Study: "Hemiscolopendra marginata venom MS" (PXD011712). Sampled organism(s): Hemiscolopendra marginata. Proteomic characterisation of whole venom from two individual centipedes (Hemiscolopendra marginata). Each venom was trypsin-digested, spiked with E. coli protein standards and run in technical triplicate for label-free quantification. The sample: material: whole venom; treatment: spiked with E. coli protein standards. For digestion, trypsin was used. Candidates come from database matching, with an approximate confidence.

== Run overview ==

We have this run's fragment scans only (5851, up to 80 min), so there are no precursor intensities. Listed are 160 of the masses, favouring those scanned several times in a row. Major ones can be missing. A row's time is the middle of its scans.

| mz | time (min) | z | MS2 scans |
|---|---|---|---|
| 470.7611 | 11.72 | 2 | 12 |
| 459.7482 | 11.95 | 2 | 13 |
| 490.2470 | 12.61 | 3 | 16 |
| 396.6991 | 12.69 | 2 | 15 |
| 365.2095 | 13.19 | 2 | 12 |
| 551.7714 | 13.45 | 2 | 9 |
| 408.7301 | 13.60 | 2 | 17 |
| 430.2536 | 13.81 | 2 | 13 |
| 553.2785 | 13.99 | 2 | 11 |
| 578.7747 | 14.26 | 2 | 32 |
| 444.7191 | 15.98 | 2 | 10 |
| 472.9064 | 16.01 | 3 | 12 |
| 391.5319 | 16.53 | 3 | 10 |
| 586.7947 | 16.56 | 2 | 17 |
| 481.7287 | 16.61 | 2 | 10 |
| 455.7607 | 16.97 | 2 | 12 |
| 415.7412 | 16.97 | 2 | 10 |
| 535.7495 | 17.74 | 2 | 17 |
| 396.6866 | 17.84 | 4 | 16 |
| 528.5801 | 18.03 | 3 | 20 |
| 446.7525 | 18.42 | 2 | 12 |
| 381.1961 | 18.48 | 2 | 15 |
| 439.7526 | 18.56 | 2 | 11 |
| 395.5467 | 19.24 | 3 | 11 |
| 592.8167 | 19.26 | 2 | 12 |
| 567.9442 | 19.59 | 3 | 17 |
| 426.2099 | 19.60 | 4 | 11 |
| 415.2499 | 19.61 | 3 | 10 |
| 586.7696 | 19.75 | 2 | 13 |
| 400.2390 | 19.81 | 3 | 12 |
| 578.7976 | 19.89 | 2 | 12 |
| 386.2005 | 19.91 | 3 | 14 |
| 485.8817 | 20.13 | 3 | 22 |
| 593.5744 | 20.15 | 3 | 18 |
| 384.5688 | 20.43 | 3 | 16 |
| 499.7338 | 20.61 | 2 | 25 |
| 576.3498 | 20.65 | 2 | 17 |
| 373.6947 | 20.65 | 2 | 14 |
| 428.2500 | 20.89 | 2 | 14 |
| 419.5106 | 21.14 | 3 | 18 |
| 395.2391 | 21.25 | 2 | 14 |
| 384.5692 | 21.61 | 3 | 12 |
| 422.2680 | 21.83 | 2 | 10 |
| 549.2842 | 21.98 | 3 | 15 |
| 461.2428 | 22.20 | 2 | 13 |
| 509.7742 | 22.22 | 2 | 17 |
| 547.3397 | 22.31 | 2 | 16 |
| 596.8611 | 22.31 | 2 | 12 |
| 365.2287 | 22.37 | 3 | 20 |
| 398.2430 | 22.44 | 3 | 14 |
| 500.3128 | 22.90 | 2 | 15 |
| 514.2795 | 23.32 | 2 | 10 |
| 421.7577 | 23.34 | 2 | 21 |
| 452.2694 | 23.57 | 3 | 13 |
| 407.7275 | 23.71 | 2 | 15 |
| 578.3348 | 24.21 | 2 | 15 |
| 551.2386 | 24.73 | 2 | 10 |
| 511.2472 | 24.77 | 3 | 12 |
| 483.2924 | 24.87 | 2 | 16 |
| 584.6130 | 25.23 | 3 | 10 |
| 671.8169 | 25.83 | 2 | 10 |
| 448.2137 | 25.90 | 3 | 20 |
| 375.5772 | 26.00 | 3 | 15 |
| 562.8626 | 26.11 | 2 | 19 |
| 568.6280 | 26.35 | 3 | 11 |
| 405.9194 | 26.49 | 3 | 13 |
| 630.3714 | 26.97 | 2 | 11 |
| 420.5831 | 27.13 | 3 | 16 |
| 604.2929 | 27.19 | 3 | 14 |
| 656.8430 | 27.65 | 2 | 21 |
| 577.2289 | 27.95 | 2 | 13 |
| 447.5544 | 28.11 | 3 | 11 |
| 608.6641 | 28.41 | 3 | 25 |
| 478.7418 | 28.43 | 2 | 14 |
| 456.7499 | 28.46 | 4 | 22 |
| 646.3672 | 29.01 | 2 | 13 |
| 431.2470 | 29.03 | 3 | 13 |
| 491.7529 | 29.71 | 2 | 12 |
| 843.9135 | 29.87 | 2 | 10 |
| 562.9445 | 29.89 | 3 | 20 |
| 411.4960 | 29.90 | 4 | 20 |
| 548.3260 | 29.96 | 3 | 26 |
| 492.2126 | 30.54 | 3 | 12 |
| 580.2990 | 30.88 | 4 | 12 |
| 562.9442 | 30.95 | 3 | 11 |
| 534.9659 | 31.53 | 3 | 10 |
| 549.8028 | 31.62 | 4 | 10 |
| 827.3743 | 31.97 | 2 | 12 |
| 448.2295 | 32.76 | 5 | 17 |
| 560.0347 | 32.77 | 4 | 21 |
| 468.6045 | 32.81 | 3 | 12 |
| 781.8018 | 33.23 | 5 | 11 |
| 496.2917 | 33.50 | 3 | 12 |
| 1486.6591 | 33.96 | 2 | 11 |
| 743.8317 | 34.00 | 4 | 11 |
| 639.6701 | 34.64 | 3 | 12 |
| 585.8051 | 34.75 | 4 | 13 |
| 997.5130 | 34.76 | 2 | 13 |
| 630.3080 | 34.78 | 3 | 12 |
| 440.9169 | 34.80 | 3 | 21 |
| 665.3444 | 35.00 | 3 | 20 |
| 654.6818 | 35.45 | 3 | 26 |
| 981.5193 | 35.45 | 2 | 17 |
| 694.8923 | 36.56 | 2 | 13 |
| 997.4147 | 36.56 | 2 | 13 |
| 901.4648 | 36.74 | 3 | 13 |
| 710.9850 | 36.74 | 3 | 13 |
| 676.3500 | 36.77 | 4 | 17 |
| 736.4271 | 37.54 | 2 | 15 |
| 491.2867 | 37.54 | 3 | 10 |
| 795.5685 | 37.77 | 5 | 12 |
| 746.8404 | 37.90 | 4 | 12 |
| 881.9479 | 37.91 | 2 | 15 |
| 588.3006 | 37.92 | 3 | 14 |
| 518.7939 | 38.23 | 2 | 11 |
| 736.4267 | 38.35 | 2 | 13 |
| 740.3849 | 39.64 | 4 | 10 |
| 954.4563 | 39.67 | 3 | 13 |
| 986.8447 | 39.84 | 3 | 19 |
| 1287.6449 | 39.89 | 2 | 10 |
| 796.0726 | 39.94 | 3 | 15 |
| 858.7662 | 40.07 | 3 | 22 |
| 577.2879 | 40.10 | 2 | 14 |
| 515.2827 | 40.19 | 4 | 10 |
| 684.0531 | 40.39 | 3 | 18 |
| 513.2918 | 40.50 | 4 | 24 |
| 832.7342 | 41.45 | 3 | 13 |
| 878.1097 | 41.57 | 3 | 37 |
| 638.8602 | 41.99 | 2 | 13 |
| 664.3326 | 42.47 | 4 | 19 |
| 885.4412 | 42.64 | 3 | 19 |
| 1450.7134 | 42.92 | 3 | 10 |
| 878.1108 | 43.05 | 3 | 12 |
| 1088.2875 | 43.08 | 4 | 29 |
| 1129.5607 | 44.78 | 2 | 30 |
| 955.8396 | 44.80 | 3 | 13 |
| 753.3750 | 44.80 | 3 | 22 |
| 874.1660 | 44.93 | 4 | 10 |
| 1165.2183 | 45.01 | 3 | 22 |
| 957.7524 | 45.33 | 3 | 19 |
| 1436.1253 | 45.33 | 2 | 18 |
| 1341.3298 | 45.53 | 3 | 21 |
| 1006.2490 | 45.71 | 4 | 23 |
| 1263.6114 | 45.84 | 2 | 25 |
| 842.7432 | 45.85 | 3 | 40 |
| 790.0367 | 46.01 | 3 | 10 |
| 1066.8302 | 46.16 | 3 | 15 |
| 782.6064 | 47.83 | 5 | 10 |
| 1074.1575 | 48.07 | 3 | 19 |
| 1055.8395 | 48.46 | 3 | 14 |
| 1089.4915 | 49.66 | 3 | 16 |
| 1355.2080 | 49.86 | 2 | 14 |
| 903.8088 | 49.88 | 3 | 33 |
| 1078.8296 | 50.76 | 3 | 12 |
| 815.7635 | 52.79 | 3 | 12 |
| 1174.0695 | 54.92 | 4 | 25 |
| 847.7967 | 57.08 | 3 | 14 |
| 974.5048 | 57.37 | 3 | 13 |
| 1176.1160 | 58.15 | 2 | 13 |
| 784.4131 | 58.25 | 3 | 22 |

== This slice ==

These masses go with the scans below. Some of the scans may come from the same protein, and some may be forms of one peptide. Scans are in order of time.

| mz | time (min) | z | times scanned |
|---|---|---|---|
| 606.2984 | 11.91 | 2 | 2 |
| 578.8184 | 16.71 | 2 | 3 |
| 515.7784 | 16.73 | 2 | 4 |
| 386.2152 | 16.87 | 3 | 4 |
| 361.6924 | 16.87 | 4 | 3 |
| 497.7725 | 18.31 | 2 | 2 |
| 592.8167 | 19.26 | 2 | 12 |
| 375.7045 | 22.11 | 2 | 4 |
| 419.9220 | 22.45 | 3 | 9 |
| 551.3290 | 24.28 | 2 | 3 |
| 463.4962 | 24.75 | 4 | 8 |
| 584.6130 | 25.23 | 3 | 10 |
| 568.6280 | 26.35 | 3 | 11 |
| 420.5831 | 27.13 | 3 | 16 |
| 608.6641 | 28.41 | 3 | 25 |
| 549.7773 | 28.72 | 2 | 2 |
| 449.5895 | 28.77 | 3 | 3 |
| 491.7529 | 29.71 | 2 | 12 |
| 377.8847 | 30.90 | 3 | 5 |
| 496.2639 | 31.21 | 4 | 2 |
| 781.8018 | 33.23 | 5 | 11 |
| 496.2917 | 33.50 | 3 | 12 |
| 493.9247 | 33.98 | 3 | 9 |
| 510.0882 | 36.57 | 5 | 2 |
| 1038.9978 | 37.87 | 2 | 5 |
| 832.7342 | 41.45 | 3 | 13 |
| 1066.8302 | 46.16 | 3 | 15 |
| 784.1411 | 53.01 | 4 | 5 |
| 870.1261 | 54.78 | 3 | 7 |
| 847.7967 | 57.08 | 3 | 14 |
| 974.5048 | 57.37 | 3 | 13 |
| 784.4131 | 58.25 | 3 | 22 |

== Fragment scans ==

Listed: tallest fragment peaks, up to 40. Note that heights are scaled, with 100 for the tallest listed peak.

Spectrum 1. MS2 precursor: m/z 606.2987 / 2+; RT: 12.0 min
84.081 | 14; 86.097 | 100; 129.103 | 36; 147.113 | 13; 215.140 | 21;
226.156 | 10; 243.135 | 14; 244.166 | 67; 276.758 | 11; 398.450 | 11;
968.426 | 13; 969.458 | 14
Interpreted peaks: 84.081 imm(K-17) | 86.097 imm(L/I) | 129.103 y1-18 | 147.113 y1 | 215.140 a2 | 226.156 y2-18 | 243.135 b2 | 244.166 y2 | 968.426 b8 | 969.458 y8
Best candidate: IEDDKTHEPK
ID confidence: fairly confident, 90%
Source protein: Scol-GGT (A0A646QER6, Hemiscolopendra marginata)

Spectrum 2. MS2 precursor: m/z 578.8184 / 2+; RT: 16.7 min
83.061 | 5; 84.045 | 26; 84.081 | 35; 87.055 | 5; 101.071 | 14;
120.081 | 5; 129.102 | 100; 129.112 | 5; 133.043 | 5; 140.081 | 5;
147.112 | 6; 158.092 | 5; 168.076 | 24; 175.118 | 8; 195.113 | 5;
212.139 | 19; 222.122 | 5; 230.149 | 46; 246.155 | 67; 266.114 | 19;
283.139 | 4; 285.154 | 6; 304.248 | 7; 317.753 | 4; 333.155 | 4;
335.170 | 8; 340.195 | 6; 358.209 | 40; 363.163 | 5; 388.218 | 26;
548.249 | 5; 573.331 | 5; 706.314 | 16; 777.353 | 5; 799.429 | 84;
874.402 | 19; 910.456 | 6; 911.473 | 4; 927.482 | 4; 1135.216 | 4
Interpreted peaks: 84.045 imm(E-18) | 84.081 imm(K-17) | 101.071 imm(Q) | 129.112 imm(R) | 158.092 y1-17 | 175.118 y1 | 212.139 b2-18 | 230.149 b2 | 246.155 y2 | 340.195 b3-18 | 358.209 b3 | 573.331 y5 | 799.429 y7 | 910.456 y8-17 | 911.473 b8 | 927.482 y8
Best candidate: TKQPEVIDAR
ID confidence: confident, 99%
Source protein: Scol-GGT (A0A646QER6, Hemiscolopendra marginata)
Further peaks fit a co-eluting peptide: QGPPASAC(cam)PSGK (2+), giving 147.112 y1 | 283.139 b3 | 388.218 y4 | 548.249 y5 | 706.314 y7 | 777.353 y8 | 874.402 y9

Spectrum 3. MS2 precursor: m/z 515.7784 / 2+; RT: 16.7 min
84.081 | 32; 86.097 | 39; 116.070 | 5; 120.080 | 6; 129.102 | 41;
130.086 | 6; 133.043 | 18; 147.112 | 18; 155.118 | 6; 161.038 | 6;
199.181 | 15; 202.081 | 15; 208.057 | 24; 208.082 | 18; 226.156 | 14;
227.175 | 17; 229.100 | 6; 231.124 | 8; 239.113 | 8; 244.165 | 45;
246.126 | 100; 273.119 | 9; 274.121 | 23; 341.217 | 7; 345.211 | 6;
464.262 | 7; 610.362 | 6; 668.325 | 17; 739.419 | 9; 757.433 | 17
Interpreted peaks: 84.081 imm(K-17) | 86.097 imm(L/I) | 120.080 imm(F) | 129.102 y1-18 | 130.086 y1-17 | 133.043 a1 | 147.112 y1 | 226.156 y2-18 | 239.113 int. HT | 244.165 y2 | 246.126 a2 | 274.121 b2 | 345.211 y3 | 464.262 y4-18 | 610.362 y5 | 739.419 y6-18 | 757.433 y6
Best candidate: C(cam)IFKHTPK
ID confidence: confident, 99%
Source protein: Cysteine-rich venom protein (A0A646QI70, Hemiscolopendra marginata)

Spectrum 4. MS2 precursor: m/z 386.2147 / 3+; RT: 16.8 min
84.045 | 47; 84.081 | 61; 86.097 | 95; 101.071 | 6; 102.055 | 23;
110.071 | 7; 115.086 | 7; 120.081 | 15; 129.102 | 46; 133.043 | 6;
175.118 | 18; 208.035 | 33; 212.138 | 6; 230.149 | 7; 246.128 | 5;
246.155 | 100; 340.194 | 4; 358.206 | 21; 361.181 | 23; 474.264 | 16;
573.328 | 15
Same neutral mass as scan 2, at another charge and at about the same time. Recurring here: that scan's b2, b3, y1, y2 and y5.
Interpreted peaks: 84.045 imm(E-18) | 84.081 imm(K-17) | 86.097 imm(L/I) | 101.071 imm(Q) | 102.055 imm(E) | 175.118 y1 | 212.138 b2-18 | 230.149 b2 | 246.155 y2 | 340.194 b3-18 | 358.206 b3 | 361.181 y3 | 474.264 y4 | 573.328 y5
Best candidate: TKQPEVIDAR
ID confidence: confident, 99%
Source protein: Scol-GGT (A0A646QER6, Hemiscolopendra marginata)

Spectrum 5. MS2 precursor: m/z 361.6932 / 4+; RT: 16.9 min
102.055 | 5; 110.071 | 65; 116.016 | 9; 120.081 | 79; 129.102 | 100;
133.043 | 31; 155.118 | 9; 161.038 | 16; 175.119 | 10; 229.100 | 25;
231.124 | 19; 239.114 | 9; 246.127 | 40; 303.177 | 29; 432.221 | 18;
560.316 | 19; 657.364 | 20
Interpreted peaks: 102.055 imm(E) | 110.071 imm(H) | 120.081 imm(F) | 133.043 a1 | 175.119 y1 | 239.114 int. HT | 246.127 a2 | 303.177 y2 | 432.221 y3 | 560.316 y4 | 657.364 y5
Best candidate: C(cam)IFKHTPKEQR
ID confidence: confident, 99%
Source protein: Cysteine-rich venom protein (A0A646QI70, Hemiscolopendra marginata)

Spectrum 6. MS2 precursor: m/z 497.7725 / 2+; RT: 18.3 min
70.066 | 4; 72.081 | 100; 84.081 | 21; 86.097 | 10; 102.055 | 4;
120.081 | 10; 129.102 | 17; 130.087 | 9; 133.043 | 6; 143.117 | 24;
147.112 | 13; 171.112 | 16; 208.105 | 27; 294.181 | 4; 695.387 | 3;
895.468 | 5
Interpreted peaks: 72.081 imm(V) | 84.081 imm(K-17) | 86.097 imm(L/I) | 102.055 imm(E) | 120.081 imm(F) | 129.102 y1-18 | 130.087 y1-17 | 133.043 imm(C(cam)) | 143.117 a2 | 147.112 y1 | 171.112 b2 | 294.181 y2 | 695.387 y5 | 895.468 y7
Best candidate: VAEKC(cam)IFK
ID confidence: confident, 99%
Source protein: Cysteine-rich venom protein (A0A646QI70, Hemiscolopendra marginata)

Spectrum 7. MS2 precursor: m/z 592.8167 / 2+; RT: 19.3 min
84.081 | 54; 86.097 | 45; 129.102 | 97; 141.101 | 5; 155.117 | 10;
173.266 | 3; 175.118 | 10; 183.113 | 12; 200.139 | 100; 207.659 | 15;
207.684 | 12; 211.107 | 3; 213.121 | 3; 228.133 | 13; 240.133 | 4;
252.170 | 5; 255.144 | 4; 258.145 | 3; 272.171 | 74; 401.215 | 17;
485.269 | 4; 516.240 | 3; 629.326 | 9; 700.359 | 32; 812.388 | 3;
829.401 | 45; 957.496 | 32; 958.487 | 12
Interpreted peaks: 84.081 imm(K-17) | 86.097 imm(L/I) | 175.118 y1 | 200.139 a2 | 211.107 b2-17 | 228.133 b2 | 240.133 int. KE-18 | 255.144 y2-17 | 258.145 int. KE | 272.171 y2 | 401.215 y3 | 485.269 b4 | 516.240 y4 | 629.326 y5 | 700.359 y6 | 829.401 y7 | 957.496 y8
Best candidate: NIKEAIDEPR
ID confidence: confident, 99%
Source protein: Scol-GGT (A0A646QER6, Hemiscolopendra marginata)

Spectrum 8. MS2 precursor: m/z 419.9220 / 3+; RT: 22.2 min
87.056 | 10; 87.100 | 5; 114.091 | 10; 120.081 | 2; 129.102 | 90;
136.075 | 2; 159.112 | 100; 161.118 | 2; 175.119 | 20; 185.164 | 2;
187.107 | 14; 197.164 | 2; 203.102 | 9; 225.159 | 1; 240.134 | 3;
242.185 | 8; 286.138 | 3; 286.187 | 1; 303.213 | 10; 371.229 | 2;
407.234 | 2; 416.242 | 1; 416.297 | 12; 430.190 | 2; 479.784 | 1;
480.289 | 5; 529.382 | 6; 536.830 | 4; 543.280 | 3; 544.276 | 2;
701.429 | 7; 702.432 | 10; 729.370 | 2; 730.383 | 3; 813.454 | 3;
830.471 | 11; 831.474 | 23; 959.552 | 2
Interpreted peaks: 159.112 a2 | 175.119 y1 | 187.107 b2 | 242.185 int. LK | 286.138 int. GDI | 286.187 y2-17 | 303.213 y2 | 371.229 int. LKE | 416.297 y3 | 430.190 int. KEGD | 479.784 y8(2+) | 529.382 y4 | 701.429 y6 | 729.370 b7 | 830.471 y7
Best candidate: SVLKEGDILKR
ID confidence: confident, 99%
Source protein: Scol-GGT (A0A646QER6, Hemiscolopendra marginata)

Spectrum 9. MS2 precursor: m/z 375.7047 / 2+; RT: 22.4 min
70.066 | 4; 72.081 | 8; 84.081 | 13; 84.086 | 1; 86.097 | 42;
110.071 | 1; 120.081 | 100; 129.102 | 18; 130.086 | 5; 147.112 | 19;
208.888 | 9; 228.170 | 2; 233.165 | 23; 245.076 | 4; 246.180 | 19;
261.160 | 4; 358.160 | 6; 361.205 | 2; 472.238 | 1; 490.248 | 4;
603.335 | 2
Interpreted peaks: no assignments
Best candidate: not identified

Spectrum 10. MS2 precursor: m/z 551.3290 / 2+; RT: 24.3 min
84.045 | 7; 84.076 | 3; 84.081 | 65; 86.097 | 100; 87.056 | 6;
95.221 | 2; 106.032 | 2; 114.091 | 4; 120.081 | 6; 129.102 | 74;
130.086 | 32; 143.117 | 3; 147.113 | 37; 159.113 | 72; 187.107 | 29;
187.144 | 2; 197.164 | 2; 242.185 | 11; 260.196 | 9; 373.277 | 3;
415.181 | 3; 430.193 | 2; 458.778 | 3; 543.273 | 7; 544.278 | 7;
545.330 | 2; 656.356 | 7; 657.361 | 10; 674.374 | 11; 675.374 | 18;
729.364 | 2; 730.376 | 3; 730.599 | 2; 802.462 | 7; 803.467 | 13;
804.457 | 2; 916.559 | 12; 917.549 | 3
Relative to scan 8, the neutral mass is about 156.10 Da lighter. The peaks in common include scan 8's b2 and b7. Moved by the same mass: scan 8's y2 to 147.113 (y1 here), y3 to 260.196 (y2 here), y4 to 373.277 (y3 here), y6 to 545.330 (y5 here), y7 to 674.374 (y6 here).
Interpreted peaks: 84.045 imm(E-18) | 84.081 imm(K-17) | 86.097 imm(L/I) | 129.102 y1-18 | 130.086 y1-17 | 147.113 y1 | 159.113 a2 | 187.107 b2 | 242.185 y2-18 | 260.196 y2 | 373.277 y3 | 415.181 int. EGDI | 430.193 int. KEGD | 545.330 y5 | 656.356 y6-18 | 674.374 y6 | 729.364 b7 | 802.462 y7
Best candidate: SVLKEGDILK
ID confidence: confident, 99%
Source protein: Scol-GGT (A0A646QER6, Hemiscolopendra marginata)

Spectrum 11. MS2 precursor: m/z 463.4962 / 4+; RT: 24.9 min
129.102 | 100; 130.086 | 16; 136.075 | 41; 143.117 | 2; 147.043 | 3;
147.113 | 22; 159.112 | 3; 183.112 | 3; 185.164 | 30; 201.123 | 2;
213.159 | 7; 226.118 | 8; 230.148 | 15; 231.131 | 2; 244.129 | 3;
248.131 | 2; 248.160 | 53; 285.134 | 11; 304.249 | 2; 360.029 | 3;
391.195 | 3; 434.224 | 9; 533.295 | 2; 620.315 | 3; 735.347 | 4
Interpreted peaks: 129.102 y1-18 | 130.086 y1-17 | 147.113 y1 | 185.164 a2 | 213.159 b2 | 230.148 y2-18 | 231.131 y2-17 | 244.129 int. DK | 248.160 y2 | 285.134 int. FH | 391.195 int. DKF | 434.224 y4 | 533.295 y5 | 620.315 y6 | 735.347 y7
Best candidate: VLDKFHFTKDSVADTK
ID confidence: fairly confident, 90%
Source protein: Scol-GGT (A0A646QER6, Hemiscolopendra marginata)

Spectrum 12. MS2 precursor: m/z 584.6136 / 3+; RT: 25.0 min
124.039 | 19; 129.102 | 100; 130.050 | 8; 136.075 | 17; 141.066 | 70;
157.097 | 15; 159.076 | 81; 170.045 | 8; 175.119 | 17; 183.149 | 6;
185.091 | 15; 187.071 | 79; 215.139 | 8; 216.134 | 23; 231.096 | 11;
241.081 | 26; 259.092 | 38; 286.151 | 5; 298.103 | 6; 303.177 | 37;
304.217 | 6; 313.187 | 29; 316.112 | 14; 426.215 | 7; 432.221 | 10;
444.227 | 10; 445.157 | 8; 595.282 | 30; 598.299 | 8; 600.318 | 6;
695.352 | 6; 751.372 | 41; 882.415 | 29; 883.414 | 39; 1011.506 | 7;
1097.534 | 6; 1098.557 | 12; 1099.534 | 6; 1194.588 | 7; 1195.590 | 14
Interpreted peaks: 129.102 int. GV-28 | 136.075 imm(Y) | 157.097 int. GV | 159.076 a2 | 175.119 y1 | 185.091 int. PS | 187.071 b2 | 216.134 int. SK | 231.096 int. EE-28 | 241.081 int. EE-18 | 259.092 int. EE | 286.151 y2-17 | 298.103 b3-18 | 303.177 y2 | 313.187 int. PSK | 316.112 b3 | 432.221 y3 | 444.227 int. PSKM | 445.157 b4 | 595.282 y4 | 600.318 int. PSKMGV | 751.372 y6 | 882.415 y7 | 1097.534 y9 | 1194.588 y10
Best candidate: GEEELPSKMGVYEQR
ID confidence: confident, 99%
Source protein: Scol-GGT (A0A646QER6, Hemiscolopendra marginata)

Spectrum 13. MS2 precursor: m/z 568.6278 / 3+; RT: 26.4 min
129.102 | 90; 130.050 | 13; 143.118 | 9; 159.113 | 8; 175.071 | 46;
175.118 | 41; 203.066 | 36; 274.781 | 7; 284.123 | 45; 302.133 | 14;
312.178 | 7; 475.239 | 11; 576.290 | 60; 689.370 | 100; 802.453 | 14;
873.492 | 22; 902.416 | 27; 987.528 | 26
Interpreted peaks: 175.071 a2 | 175.118 y1 | 203.066 b2 | 284.123 b3-18 | 302.133 b3 | 312.178 y2 | 475.239 y3 | 576.290 y4 | 689.370 y5 | 802.453 y6 | 873.492 y7 | 902.416 b9 | 987.528 y8
Best candidate: DSVADTKNAILTYHR
ID confidence: confident, 99%
Source protein: Scol-GGT (A0A646QER6, Hemiscolopendra marginata)

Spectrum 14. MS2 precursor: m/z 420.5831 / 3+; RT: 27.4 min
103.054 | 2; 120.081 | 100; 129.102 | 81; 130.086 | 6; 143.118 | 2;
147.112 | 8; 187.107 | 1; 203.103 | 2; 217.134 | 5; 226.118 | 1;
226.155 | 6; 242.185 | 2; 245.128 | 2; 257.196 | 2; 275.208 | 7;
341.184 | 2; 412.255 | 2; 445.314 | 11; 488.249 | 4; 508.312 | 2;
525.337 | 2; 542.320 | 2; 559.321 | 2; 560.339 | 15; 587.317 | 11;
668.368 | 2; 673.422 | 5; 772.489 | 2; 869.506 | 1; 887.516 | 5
Interpreted peaks: 120.081 imm(F) | 129.102 y1-18 | 130.086 y1-17 | 147.112 y1 | 217.134 a2 | 226.155 int. PK | 242.185 int. LK | 245.128 b2 | 257.196 y2-18 | 275.208 y2 | 341.184 int. PKD | 445.314 y4 | 488.249 b4 | 508.312 y9(2+) | 559.321 a5 | 560.339 y5 | 587.317 b5 | 673.422 y6 | 772.489 y7 | 869.506 y8-18 | 887.516 y8
Best candidate: FPKDVLDGLKK
ID confidence: confident, 99%
Source protein: a variant or close relative of Scol-GGT (A0A646QER6, Hemiscolopendra marginata)

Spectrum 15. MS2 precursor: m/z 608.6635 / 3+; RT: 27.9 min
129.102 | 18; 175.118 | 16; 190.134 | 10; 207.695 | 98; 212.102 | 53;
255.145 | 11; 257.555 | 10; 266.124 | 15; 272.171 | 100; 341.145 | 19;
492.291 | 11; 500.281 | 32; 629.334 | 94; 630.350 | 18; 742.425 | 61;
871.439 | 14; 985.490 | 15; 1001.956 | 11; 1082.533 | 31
Interpreted peaks: 175.118 y1 | 212.102 int. PN | 255.145 y2-17 | 266.124 int. HQ | 272.171 y2 | 341.145 int. PNE | 492.291 int. HQLI | 500.281 y4 | 629.334 y5 | 742.425 b6 | 871.439 y7 | 985.490 y8 | 1082.533 y9
Best candidate: LHHQLIPNEIEVEPR
ID confidence: confident, 99%
Source protein: Scol-GGT (A0A646QER6, Hemiscolopendra marginata)

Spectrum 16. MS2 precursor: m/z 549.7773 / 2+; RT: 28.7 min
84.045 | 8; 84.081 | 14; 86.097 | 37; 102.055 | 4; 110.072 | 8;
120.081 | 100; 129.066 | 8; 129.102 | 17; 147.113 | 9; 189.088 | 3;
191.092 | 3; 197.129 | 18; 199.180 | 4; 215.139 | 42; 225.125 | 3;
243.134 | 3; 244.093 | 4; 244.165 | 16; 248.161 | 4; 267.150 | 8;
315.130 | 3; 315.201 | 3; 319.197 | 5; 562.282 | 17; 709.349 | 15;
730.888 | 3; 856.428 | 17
Interpreted peaks: 84.045 imm(E-18) | 84.081 imm(K-17) | 86.097 imm(L/I) | 102.055 a1 | 120.081 imm(F) | 129.102 y1-18 | 147.113 y1 | 215.139 a2 | 225.125 b2-18 | 243.134 b2 | 244.093 int. NE | 248.161 y2 | 315.130 int. NEA | 319.197 y3 | 562.282 y5 | 709.349 y6 | 856.428 y7
Best candidate: EIFFNEATK
ID confidence: confident, 99%
Source protein: a variant or close relative of Scol-GGT (A0A646QER6, Hemiscolopendra marginata)

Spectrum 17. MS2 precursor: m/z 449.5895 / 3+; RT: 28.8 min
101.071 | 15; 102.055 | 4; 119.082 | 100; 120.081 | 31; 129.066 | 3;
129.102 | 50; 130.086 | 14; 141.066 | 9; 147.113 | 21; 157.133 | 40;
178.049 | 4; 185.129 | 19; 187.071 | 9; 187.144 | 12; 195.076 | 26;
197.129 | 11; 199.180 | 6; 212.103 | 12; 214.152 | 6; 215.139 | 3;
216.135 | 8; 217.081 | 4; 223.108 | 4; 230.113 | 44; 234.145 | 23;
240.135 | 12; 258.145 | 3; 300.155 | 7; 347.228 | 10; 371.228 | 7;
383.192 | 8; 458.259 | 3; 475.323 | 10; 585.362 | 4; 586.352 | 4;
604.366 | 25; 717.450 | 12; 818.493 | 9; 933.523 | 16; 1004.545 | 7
Interpreted peaks: 101.071 imm(Q) | 102.055 imm(E) | 129.102 y1-18 | 130.086 y1-17 | 147.113 y1 | 212.103 b2-18 | 216.135 y2-18 | 230.113 b2 | 234.145 y2 | 300.155 int. LAD | 347.228 y3 | 371.228 int. LEK | 458.259 y8-18(2+) | 475.323 y4 | 586.352 y5-18 | 604.366 y5 | 717.450 y6 | 818.493 y7 | 933.523 y8
Best candidate: TQLADTLEKISK
ID confidence: confident, 99%
Source protein: Scol-GGT (A0A646QER6, Hemiscolopendra marginata)

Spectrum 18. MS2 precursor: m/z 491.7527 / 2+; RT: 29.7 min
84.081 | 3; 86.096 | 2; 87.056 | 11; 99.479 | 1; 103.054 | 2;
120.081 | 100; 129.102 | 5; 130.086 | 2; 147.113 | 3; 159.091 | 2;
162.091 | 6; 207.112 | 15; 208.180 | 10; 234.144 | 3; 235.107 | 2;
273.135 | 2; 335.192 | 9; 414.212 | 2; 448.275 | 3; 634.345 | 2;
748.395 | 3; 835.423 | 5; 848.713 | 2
Interpreted peaks: 84.081 imm(K-17) | 86.096 imm(L/I) | 87.056 imm(N) | 120.081 imm(F) | 129.102 y1-18 | 130.086 y1-17 | 147.113 y1 | 159.091 imm(W) | 207.112 a2 | 234.144 y2 | 235.107 b2 | 335.192 y3 | 414.212 int. NWL | 448.275 y4 | 634.345 y5 | 748.395 y6 | 835.423 y7
Best candidate: FSNWLTSK
ID confidence: confident, 99%
Source protein: Venom protein (A0A646QF75, Hemiscolopendra marginata)

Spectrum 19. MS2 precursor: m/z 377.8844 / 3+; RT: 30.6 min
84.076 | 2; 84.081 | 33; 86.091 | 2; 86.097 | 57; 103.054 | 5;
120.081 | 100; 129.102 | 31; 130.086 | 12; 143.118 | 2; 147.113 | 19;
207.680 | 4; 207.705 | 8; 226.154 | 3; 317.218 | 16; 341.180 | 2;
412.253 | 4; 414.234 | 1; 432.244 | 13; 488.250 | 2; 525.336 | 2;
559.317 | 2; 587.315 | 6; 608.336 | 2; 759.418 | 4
Against scan 14, the neutral mass is about 128.10 Da lighter. The peaks in common include scan 14's b4, b5 and y1. Moved by the same mass: scan 14's y4 to 317.218 (y3 here), y5 to 432.244 (y4 here), y8 to 759.418 (y7 here).
Interpreted peaks: 84.081 imm(K-17) | 86.097 imm(L/I) | 120.081 imm(F) | 129.102 y1-18 | 130.086 y1-17 | 147.113 y1 | 226.154 int. PK | 317.218 y3 | 341.180 int. PKD | 414.234 y4-18 | 432.244 y4 | 488.250 b4 | 587.315 b5 | 759.418 y7
Best candidate: FPKDVLDGLK
ID confidence: confident, 99%
Source protein: a variant or close relative of Scol-GGT (A0A646QER6, Hemiscolopendra marginata)

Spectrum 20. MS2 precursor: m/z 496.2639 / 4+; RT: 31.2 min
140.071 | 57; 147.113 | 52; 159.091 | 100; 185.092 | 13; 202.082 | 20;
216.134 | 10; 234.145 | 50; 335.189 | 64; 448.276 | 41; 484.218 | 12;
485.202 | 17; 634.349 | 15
Relative to scan 18, this peptide measures about 999.54 Da heavier. Shared peaks include scan 18's y1, y2, y3, y4 and y5.
Interpreted peaks: 147.113 y1 | 159.091 imm(W) | 202.082 int. SN | 216.134 y2-18 | 234.145 y2 | 335.189 y3 | 448.276 y4 | 484.218 b5-18 | 485.202 b5-17 | 634.349 y5
Best candidate: QTSNAIKEKFSNWLTSK
ID confidence: fairly confident, 90%
Source protein: Venom protein (A0A646QF75, Hemiscolopendra marginata)

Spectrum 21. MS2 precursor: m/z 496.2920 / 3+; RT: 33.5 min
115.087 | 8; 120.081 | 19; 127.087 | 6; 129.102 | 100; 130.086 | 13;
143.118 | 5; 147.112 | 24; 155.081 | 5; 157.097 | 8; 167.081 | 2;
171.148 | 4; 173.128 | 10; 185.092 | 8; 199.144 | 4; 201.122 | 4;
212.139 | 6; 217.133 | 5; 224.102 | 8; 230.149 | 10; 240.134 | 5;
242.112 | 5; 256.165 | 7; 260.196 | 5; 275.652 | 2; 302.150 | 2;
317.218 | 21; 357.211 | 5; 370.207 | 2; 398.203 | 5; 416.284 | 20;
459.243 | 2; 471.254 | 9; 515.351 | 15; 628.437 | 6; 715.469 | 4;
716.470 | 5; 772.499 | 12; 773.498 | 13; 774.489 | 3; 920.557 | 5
Interpreted peaks: 120.081 imm(F) | 127.087 int. GP-28 | 129.102 y1-18 | 130.086 y1-17 | 147.112 y1 | 155.081 int. GP | 157.097 int. VG | 167.081 int. PS-18 | 171.148 int. VV-28 | 173.128 int. SL-28 | 185.092 int. PS | 199.144 int. VV | 201.122 int. SL | 212.139 b2-18 | 224.102 int. PSG-18 | 230.149 b2 | 242.112 int. PSG | 256.165 int. VVG | 260.196 y2 | 275.652 b6-18(2+) | 302.150 int. GPF | 317.218 y3 | 357.211 int. GSLV | 370.207 int. KPSG | 416.284 y4 | 471.254 b5 | 515.351 y5 | 628.437 y6 | 715.469 y7
Best candidate: TKPSGPFGSLVVGIK
ID confidence: confident, 99%
Source protein: a variant or close relative of Scol-GGT (A0A646QER6, Hemiscolopendra marginata)

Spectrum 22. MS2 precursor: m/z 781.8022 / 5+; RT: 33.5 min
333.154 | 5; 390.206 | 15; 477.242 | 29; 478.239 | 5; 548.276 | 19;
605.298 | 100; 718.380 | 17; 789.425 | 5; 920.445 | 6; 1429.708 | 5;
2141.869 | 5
Interpreted peaks: 333.154 b3 | 390.206 y4 | 477.242 y5 | 548.276 y6 | 605.298 y7 | 718.380 y8 | 789.425 y9 | 920.445 y10
Best candidate: ANFIRPGKRPQSSTC(cam)PSIFVNEKGDVVMAIGASGGTR
ID confidence: tentative, 60%
Source protein: Scol-GGT (A0A646QER6, Hemiscolopendra marginata), if the peptide is right

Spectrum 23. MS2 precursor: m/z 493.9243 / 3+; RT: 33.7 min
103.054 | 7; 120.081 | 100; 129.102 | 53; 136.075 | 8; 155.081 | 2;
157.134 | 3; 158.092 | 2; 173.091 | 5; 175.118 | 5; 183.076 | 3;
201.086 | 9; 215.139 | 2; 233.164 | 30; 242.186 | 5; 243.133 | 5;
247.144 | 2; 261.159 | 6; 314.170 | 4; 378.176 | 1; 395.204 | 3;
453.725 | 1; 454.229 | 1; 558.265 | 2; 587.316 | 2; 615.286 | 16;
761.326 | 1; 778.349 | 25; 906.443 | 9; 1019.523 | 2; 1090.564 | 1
Interpreted peaks: 120.081 imm(F) | 136.075 imm(Y) | 158.092 y1-17 | 173.091 int. EA-28 | 175.118 y1 | 183.076 int. EA-18 | 201.086 int. EA | 215.139 int. LE-28 | 233.164 a2 | 242.186 int. LK | 243.133 int. LE | 261.159 b2 | 314.170 int. LEA | 378.176 y3-17 | 395.204 y3 | 453.725 y7(2+) | 454.229 y7(2+)+i | 558.265 y4 | 615.286 y5 | 761.326 y6-17 | 778.349 y6 | 906.443 y7 | 1019.523 y8 | 1090.564 y9
Best candidate: FLEALKYGYGYR
ID confidence: confident, 99%
Source protein: Scol-GGT (A0A646QER6, Hemiscolopendra marginata)

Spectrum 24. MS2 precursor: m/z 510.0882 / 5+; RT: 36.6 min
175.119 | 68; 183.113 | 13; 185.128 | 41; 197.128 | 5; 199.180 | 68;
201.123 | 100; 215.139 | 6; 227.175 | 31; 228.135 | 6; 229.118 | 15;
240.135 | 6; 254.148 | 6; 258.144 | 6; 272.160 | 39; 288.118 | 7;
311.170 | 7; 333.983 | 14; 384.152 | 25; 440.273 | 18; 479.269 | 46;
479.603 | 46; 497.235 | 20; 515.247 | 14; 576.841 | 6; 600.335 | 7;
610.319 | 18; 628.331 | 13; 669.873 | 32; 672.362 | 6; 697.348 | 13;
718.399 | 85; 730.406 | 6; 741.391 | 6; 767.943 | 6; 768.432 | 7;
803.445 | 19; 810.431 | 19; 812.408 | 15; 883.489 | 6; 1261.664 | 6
Interpreted peaks: 175.119 y1 | 183.113 int. LS-18 | 185.128 int. IA | 197.128 int. VP | 199.180 a2 | 201.123 int. LS | 227.175 b2 | 228.135 int. GGL | 240.135 int. GLS-18 | 254.148 int. VPG | 258.144 int. GLS | 272.160 int. LSA | 288.118 int. SAE | 440.273 y3 | 479.269 y13(3+) | 479.603 y13(3+)+i | 576.841 y10(2+) | 600.335 a7 | 610.319 b7-18 | 628.331 b7 | 669.873 y12(2+) | 718.399 y13(2+) | 803.445 y15(2+) | 810.431 b9-18 | 883.489 y8
Best candidate: ILSAEGGLSIAVPGELRGMALAHKR
ID confidence: fairly confident, 90%
Source protein: Scol-GGT (A0A646QER6, Hemiscolopendra marginata)

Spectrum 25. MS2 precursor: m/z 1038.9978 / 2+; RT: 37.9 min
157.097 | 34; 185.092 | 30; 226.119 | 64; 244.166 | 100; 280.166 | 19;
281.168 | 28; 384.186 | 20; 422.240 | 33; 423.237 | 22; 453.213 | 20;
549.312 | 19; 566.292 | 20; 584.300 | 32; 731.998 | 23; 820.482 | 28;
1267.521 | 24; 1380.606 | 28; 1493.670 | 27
Interpreted peaks: 157.097 a2 | 185.092 b2 | 226.119 int. PQ | 244.166 y2 | 384.186 int. PQTG | 453.213 b5-18 | 549.312 y5 | 566.292 b6-18 | 584.300 b6 | 1267.521 y11 | 1380.606 y12 | 1493.670 y13
Best candidate: SPQTGIILNNEMDDFSAPK
ID confidence: fairly confident, 90%
Source protein: a variant or close relative of Scol-GGT (A0A646QER6, Hemiscolopendra marginata)

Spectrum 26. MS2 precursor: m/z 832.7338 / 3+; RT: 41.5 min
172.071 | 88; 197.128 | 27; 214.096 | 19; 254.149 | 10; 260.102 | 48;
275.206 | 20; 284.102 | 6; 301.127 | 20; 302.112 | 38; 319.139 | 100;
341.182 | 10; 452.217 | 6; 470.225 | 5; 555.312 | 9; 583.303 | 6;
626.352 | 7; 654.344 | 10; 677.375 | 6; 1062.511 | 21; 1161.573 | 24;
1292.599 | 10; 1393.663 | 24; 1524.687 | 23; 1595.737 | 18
Interpreted peaks: 172.071 b2 | 197.128 int. PV | 254.149 int. PVG | 275.206 y2 | 301.127 b3-18 | 302.112 b3-17 | 319.139 b3 | 583.303 int. PVGSEL | 1062.511 y8 | 1161.573 y9 | 1292.599 y10 | 1393.663 y11 | 1524.687 y12 | 1595.737 y13
Best candidate: NGFPVGSELAMTMVEQEC(cam)QIKK
ID confidence: fairly confident, 90%
Source protein: Scol-GGT (A0A646QER6, Hemiscolopendra marginata)

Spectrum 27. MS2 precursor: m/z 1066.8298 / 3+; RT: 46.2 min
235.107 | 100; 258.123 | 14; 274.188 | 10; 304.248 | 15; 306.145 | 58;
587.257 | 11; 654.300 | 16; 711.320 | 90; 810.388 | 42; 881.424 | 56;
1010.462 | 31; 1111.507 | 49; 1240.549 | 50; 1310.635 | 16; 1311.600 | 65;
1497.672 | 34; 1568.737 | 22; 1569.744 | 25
Interpreted peaks: 235.107 b2 | 258.123 int. AW | 274.188 y2 | 306.145 b3 | 654.300 y5 | 711.320 y6 | 810.388 y7 | 881.424 y8 | 1010.462 y9 | 1111.507 y10 | 1240.549 y11 | 1311.600 y12 | 1497.672 y13 | 1568.737 y14 | 1569.744 y14+i
Best candidate: SFASPGGPMIGHYTQVAWAETEAVGC(cam)GYVR
ID confidence: fairly confident, 90%
Source protein: Cysteine-rich venom protein (A0A646QI70, Hemiscolopendra marginata)

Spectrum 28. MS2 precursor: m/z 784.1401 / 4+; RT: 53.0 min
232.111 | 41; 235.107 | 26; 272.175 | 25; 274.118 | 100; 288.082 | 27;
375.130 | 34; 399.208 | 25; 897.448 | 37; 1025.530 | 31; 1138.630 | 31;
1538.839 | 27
Interpreted peaks: 288.082 int. DGD | 399.208 y3 | 897.448 y8 | 1025.530 y9 | 1138.630 y10
Best candidate: VDGDFLLSWIC(cam)VDFGDGVIKENAAIHSR
ID confidence: tentative, 60%
Source protein: Venom protein (A0A646QF75, Hemiscolopendra marginata), if the peptide is right

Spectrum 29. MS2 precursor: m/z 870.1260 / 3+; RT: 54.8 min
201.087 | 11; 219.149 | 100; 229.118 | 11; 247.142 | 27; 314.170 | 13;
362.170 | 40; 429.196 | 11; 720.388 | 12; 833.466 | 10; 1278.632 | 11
Interpreted peaks: 201.087 int. AE | 219.149 a2 | 229.118 int. DL | 247.142 b2 | 314.170 int. LAE | 362.170 b3 | 429.196 int. DLAE | 720.388 y6 | 833.466 y7
Best candidate: FVDLAEIISELTSEEVISQTKEK
ID confidence: tentative, 60%
Source protein: Scol-GGT (A0A646QER6, Hemiscolopendra marginata), if the peptide is right

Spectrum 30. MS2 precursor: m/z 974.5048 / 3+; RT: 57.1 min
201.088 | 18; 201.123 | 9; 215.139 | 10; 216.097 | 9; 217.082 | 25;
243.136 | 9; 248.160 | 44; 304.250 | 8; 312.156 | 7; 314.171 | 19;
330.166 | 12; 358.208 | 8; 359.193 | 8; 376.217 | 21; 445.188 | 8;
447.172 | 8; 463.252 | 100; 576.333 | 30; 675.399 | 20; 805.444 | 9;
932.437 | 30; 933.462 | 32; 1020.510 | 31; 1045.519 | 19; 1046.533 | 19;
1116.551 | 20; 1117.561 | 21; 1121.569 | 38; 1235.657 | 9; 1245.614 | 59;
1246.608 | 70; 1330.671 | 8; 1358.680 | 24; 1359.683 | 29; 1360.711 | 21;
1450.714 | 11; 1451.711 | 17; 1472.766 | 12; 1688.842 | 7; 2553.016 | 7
Interpreted peaks: 201.123 int. IS | 215.139 int. LT | 216.097 int. SQ | 217.082 int. SE | 248.160 y2 | 312.156 int. ISE-18 | 314.171 int. LAE | 330.166 int. ISE | 358.208 y3-18 | 359.193 y3-17 | 376.217 y3 | 445.188 int. SEEV | 447.172 int. TSEE | 463.252 y4 | 576.333 y5 | 675.399 y6 | 932.437 b8 | 1020.510 y9 | 1045.519 b9 | 1116.551 b10 | 1117.561 b10+i | 1121.569 y10 | 1245.614 b11 | 1246.608 b11+i | 1358.680 b12 | 1359.683 b12+i | 1450.714 y13 | 1451.711 y13+i
Best candidate: LGDERFVDLAEIISELTSEEVISQTK
ID confidence: confident, 99%
Source protein: Scol-GGT (A0A646QER6, Hemiscolopendra marginata)

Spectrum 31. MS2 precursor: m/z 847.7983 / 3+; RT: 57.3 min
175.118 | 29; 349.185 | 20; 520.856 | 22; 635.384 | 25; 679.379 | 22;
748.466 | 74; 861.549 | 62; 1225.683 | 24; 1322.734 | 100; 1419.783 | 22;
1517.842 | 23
Interpreted peaks: 175.118 y1 | 349.185 int. PPPG | 635.384 y5 | 748.466 y6 | 861.549 y7 | 1225.683 y11 | 1322.734 y12 | 1419.783 y13
Best candidate: LSGGLTFYSVPPPGSGYILSFILR
ID confidence: fairly confident, 90%
Source protein: Scol-GGT (A0A646QER6, Hemiscolopendra marginata)

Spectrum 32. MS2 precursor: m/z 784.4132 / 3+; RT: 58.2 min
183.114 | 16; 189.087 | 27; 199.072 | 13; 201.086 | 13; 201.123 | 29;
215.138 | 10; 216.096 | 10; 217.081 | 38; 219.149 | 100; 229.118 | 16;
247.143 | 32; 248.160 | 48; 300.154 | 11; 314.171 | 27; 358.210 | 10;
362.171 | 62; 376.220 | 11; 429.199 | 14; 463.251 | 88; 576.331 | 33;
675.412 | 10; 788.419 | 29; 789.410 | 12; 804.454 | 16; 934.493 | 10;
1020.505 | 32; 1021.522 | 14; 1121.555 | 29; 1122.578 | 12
Compared with scan 30, this peptide measures about 570.27 Da lighter. The peaks in common include that scan's y2, y3, y4, y5, y6, y9 and y10. Moved by the same mass: scan 30's b8 to 362.171 (b3 here), b12 to 788.419 (b7 here).
Interpreted peaks: 183.114 int. IS-18 | 189.087 int. TS | 199.072 int. SE-18 | 201.086 int. AE | 201.123 int. IS | 215.138 int. LT | 216.096 int. SQ | 217.081 int. SE | 219.149 a2 | 229.118 int. DL | 247.143 b2 | 248.160 y2 | 300.154 int. DLA | 314.171 int. LAE | 358.210 y3-18 | 362.171 b3 | 376.220 y3 | 429.199 int. DLAE | 463.251 y4 | 576.331 y5 | 675.412 y6 | 788.419 b7 | 804.454 y7 | 1020.505 y9 | 1121.555 y10
Best candidate: FVDLAEIISELTSEEVISQTK
ID confidence: confident, 99%
Source protein: Scol-GGT (A0A646QER6, Hemiscolopendra marginata)

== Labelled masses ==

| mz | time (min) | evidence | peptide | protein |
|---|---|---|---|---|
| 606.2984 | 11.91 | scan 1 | IEDDKTHEPK | Scol-GGT (A0A646QER6) |
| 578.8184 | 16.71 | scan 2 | TKQPEVIDAR | Scol-GGT (A0A646QER6) |
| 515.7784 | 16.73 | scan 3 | C(cam)IFKHTPK | Cysteine-rich venom protein (A0A646QI70) |
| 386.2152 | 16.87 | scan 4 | TKQPEVIDAR | Scol-GGT (A0A646QER6) |
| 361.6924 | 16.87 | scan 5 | C(cam)IFKHTPKEQR | Cysteine-rich venom protein (A0A646QI70) |
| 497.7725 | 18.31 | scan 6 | VAEKC(cam)IFK | Cysteine-rich venom protein (A0A646QI70) |
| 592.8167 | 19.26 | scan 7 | NIKEAIDEPR | Scol-GGT (A0A646QER6) |
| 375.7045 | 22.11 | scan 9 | unknown | - |
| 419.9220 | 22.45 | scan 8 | SVLKEGDILKR | Scol-GGT (A0A646QER6) |
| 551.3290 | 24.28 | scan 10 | SVLKEGDILK | Scol-GGT (A0A646QER6) |
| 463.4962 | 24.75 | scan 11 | VLDKFHFTKDSVADTK | Scol-GGT (A0A646QER6) |
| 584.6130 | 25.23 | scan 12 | GEEELPSKMGVYEQR | Scol-GGT (A0A646QER6) |
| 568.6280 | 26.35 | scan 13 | DSVADTKNAILTYHR | Scol-GGT (A0A646QER6) |
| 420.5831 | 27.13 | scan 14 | FPKDVLDGLKK | a variant or close relative of Scol-GGT (A0A646QER6) |
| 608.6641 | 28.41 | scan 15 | LHHQLIPNEIEVEPR | Scol-GGT (A0A646QER6) |
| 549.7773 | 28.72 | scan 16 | EIFFNEATK | a variant or close relative of Scol-GGT (A0A646QER6) |
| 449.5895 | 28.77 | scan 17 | TQLADTLEKISK | Scol-GGT (A0A646QER6) |
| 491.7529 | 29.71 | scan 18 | FSNWLTSK | Venom protein (A0A646QF75) |
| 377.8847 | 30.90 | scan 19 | FPKDVLDGLK | a variant or close relative of Scol-GGT (A0A646QER6) |
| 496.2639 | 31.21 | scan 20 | QTSNAIKEKFSNWLTSK | Venom protein (A0A646QF75) |
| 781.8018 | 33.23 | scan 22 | ANFIRPGKRPQSSTC(cam)PSIFVNEKGDVVMAIGASGGTR (uncertain) | Scol-GGT (A0A646QER6), if the peptide is right |
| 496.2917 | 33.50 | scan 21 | TKPSGPFGSLVVGIK | a variant or close relative of Scol-GGT (A0A646QER6) |
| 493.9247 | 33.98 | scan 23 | FLEALKYGYGYR | Scol-GGT (A0A646QER6) |
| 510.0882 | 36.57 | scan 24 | ILSAEGGLSIAVPGELRGMALAHKR | Scol-GGT (A0A646QER6) |
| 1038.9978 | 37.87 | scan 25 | SPQTGIILNNEMDDFSAPK | a variant or close relative of Scol-GGT (A0A646QER6) |
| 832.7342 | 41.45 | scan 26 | NGFPVGSELAMTMVEQEC(cam)QIKK | Scol-GGT (A0A646QER6) |
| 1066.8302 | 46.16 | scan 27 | SFASPGGPMIGHYTQVAWAETEAVGC(cam)GYVR | Cysteine-rich venom protein (A0A646QI70) |
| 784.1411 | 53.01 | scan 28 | VDGDFLLSWIC(cam)VDFGDGVIKENAAIHSR (uncertain) | Venom protein (A0A646QF75), if the peptide is right |
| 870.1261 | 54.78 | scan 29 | FVDLAEIISELTSEEVISQTKEK (uncertain) | Scol-GGT (A0A646QER6), if the peptide is right |
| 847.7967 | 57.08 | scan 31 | LSGGLTFYSVPPPGSGYILSFILR | Scol-GGT (A0A646QER6) |
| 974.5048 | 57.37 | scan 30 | LGDERFVDLAEIISELTSEEVISQTK | Scol-GGT (A0A646QER6) |
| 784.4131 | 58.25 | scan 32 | FVDLAEIISELTSEEVISQTK | Scol-GGT (A0A646QER6) |

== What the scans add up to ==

- Scans 1, 2, 4, 7, 8, 10, 11, 12, 13, 14, 15, 16, 17, 19, 21, 23, 24, 25, 26, 30, 31 and 32: 21 peptides of Scol-GGT (A0A646QER6, Hemiscolopendra marginata) or of its close relatives. Scans 22 and 29 may belong here too.
- Scans 3, 5, 6 and 27: 4 peptides of Cysteine-rich venom protein (A0A646QI70, Hemiscolopendra marginata). These scans cover residues 80-94 and 136-165 of its 212 residues.
- Scans 18 and 20: 2 peptides of Venom protein (A0A646QF75, Hemiscolopendra marginata). These scans cover residues 140-156 of its 171 residues. Scan 28 may belong here too.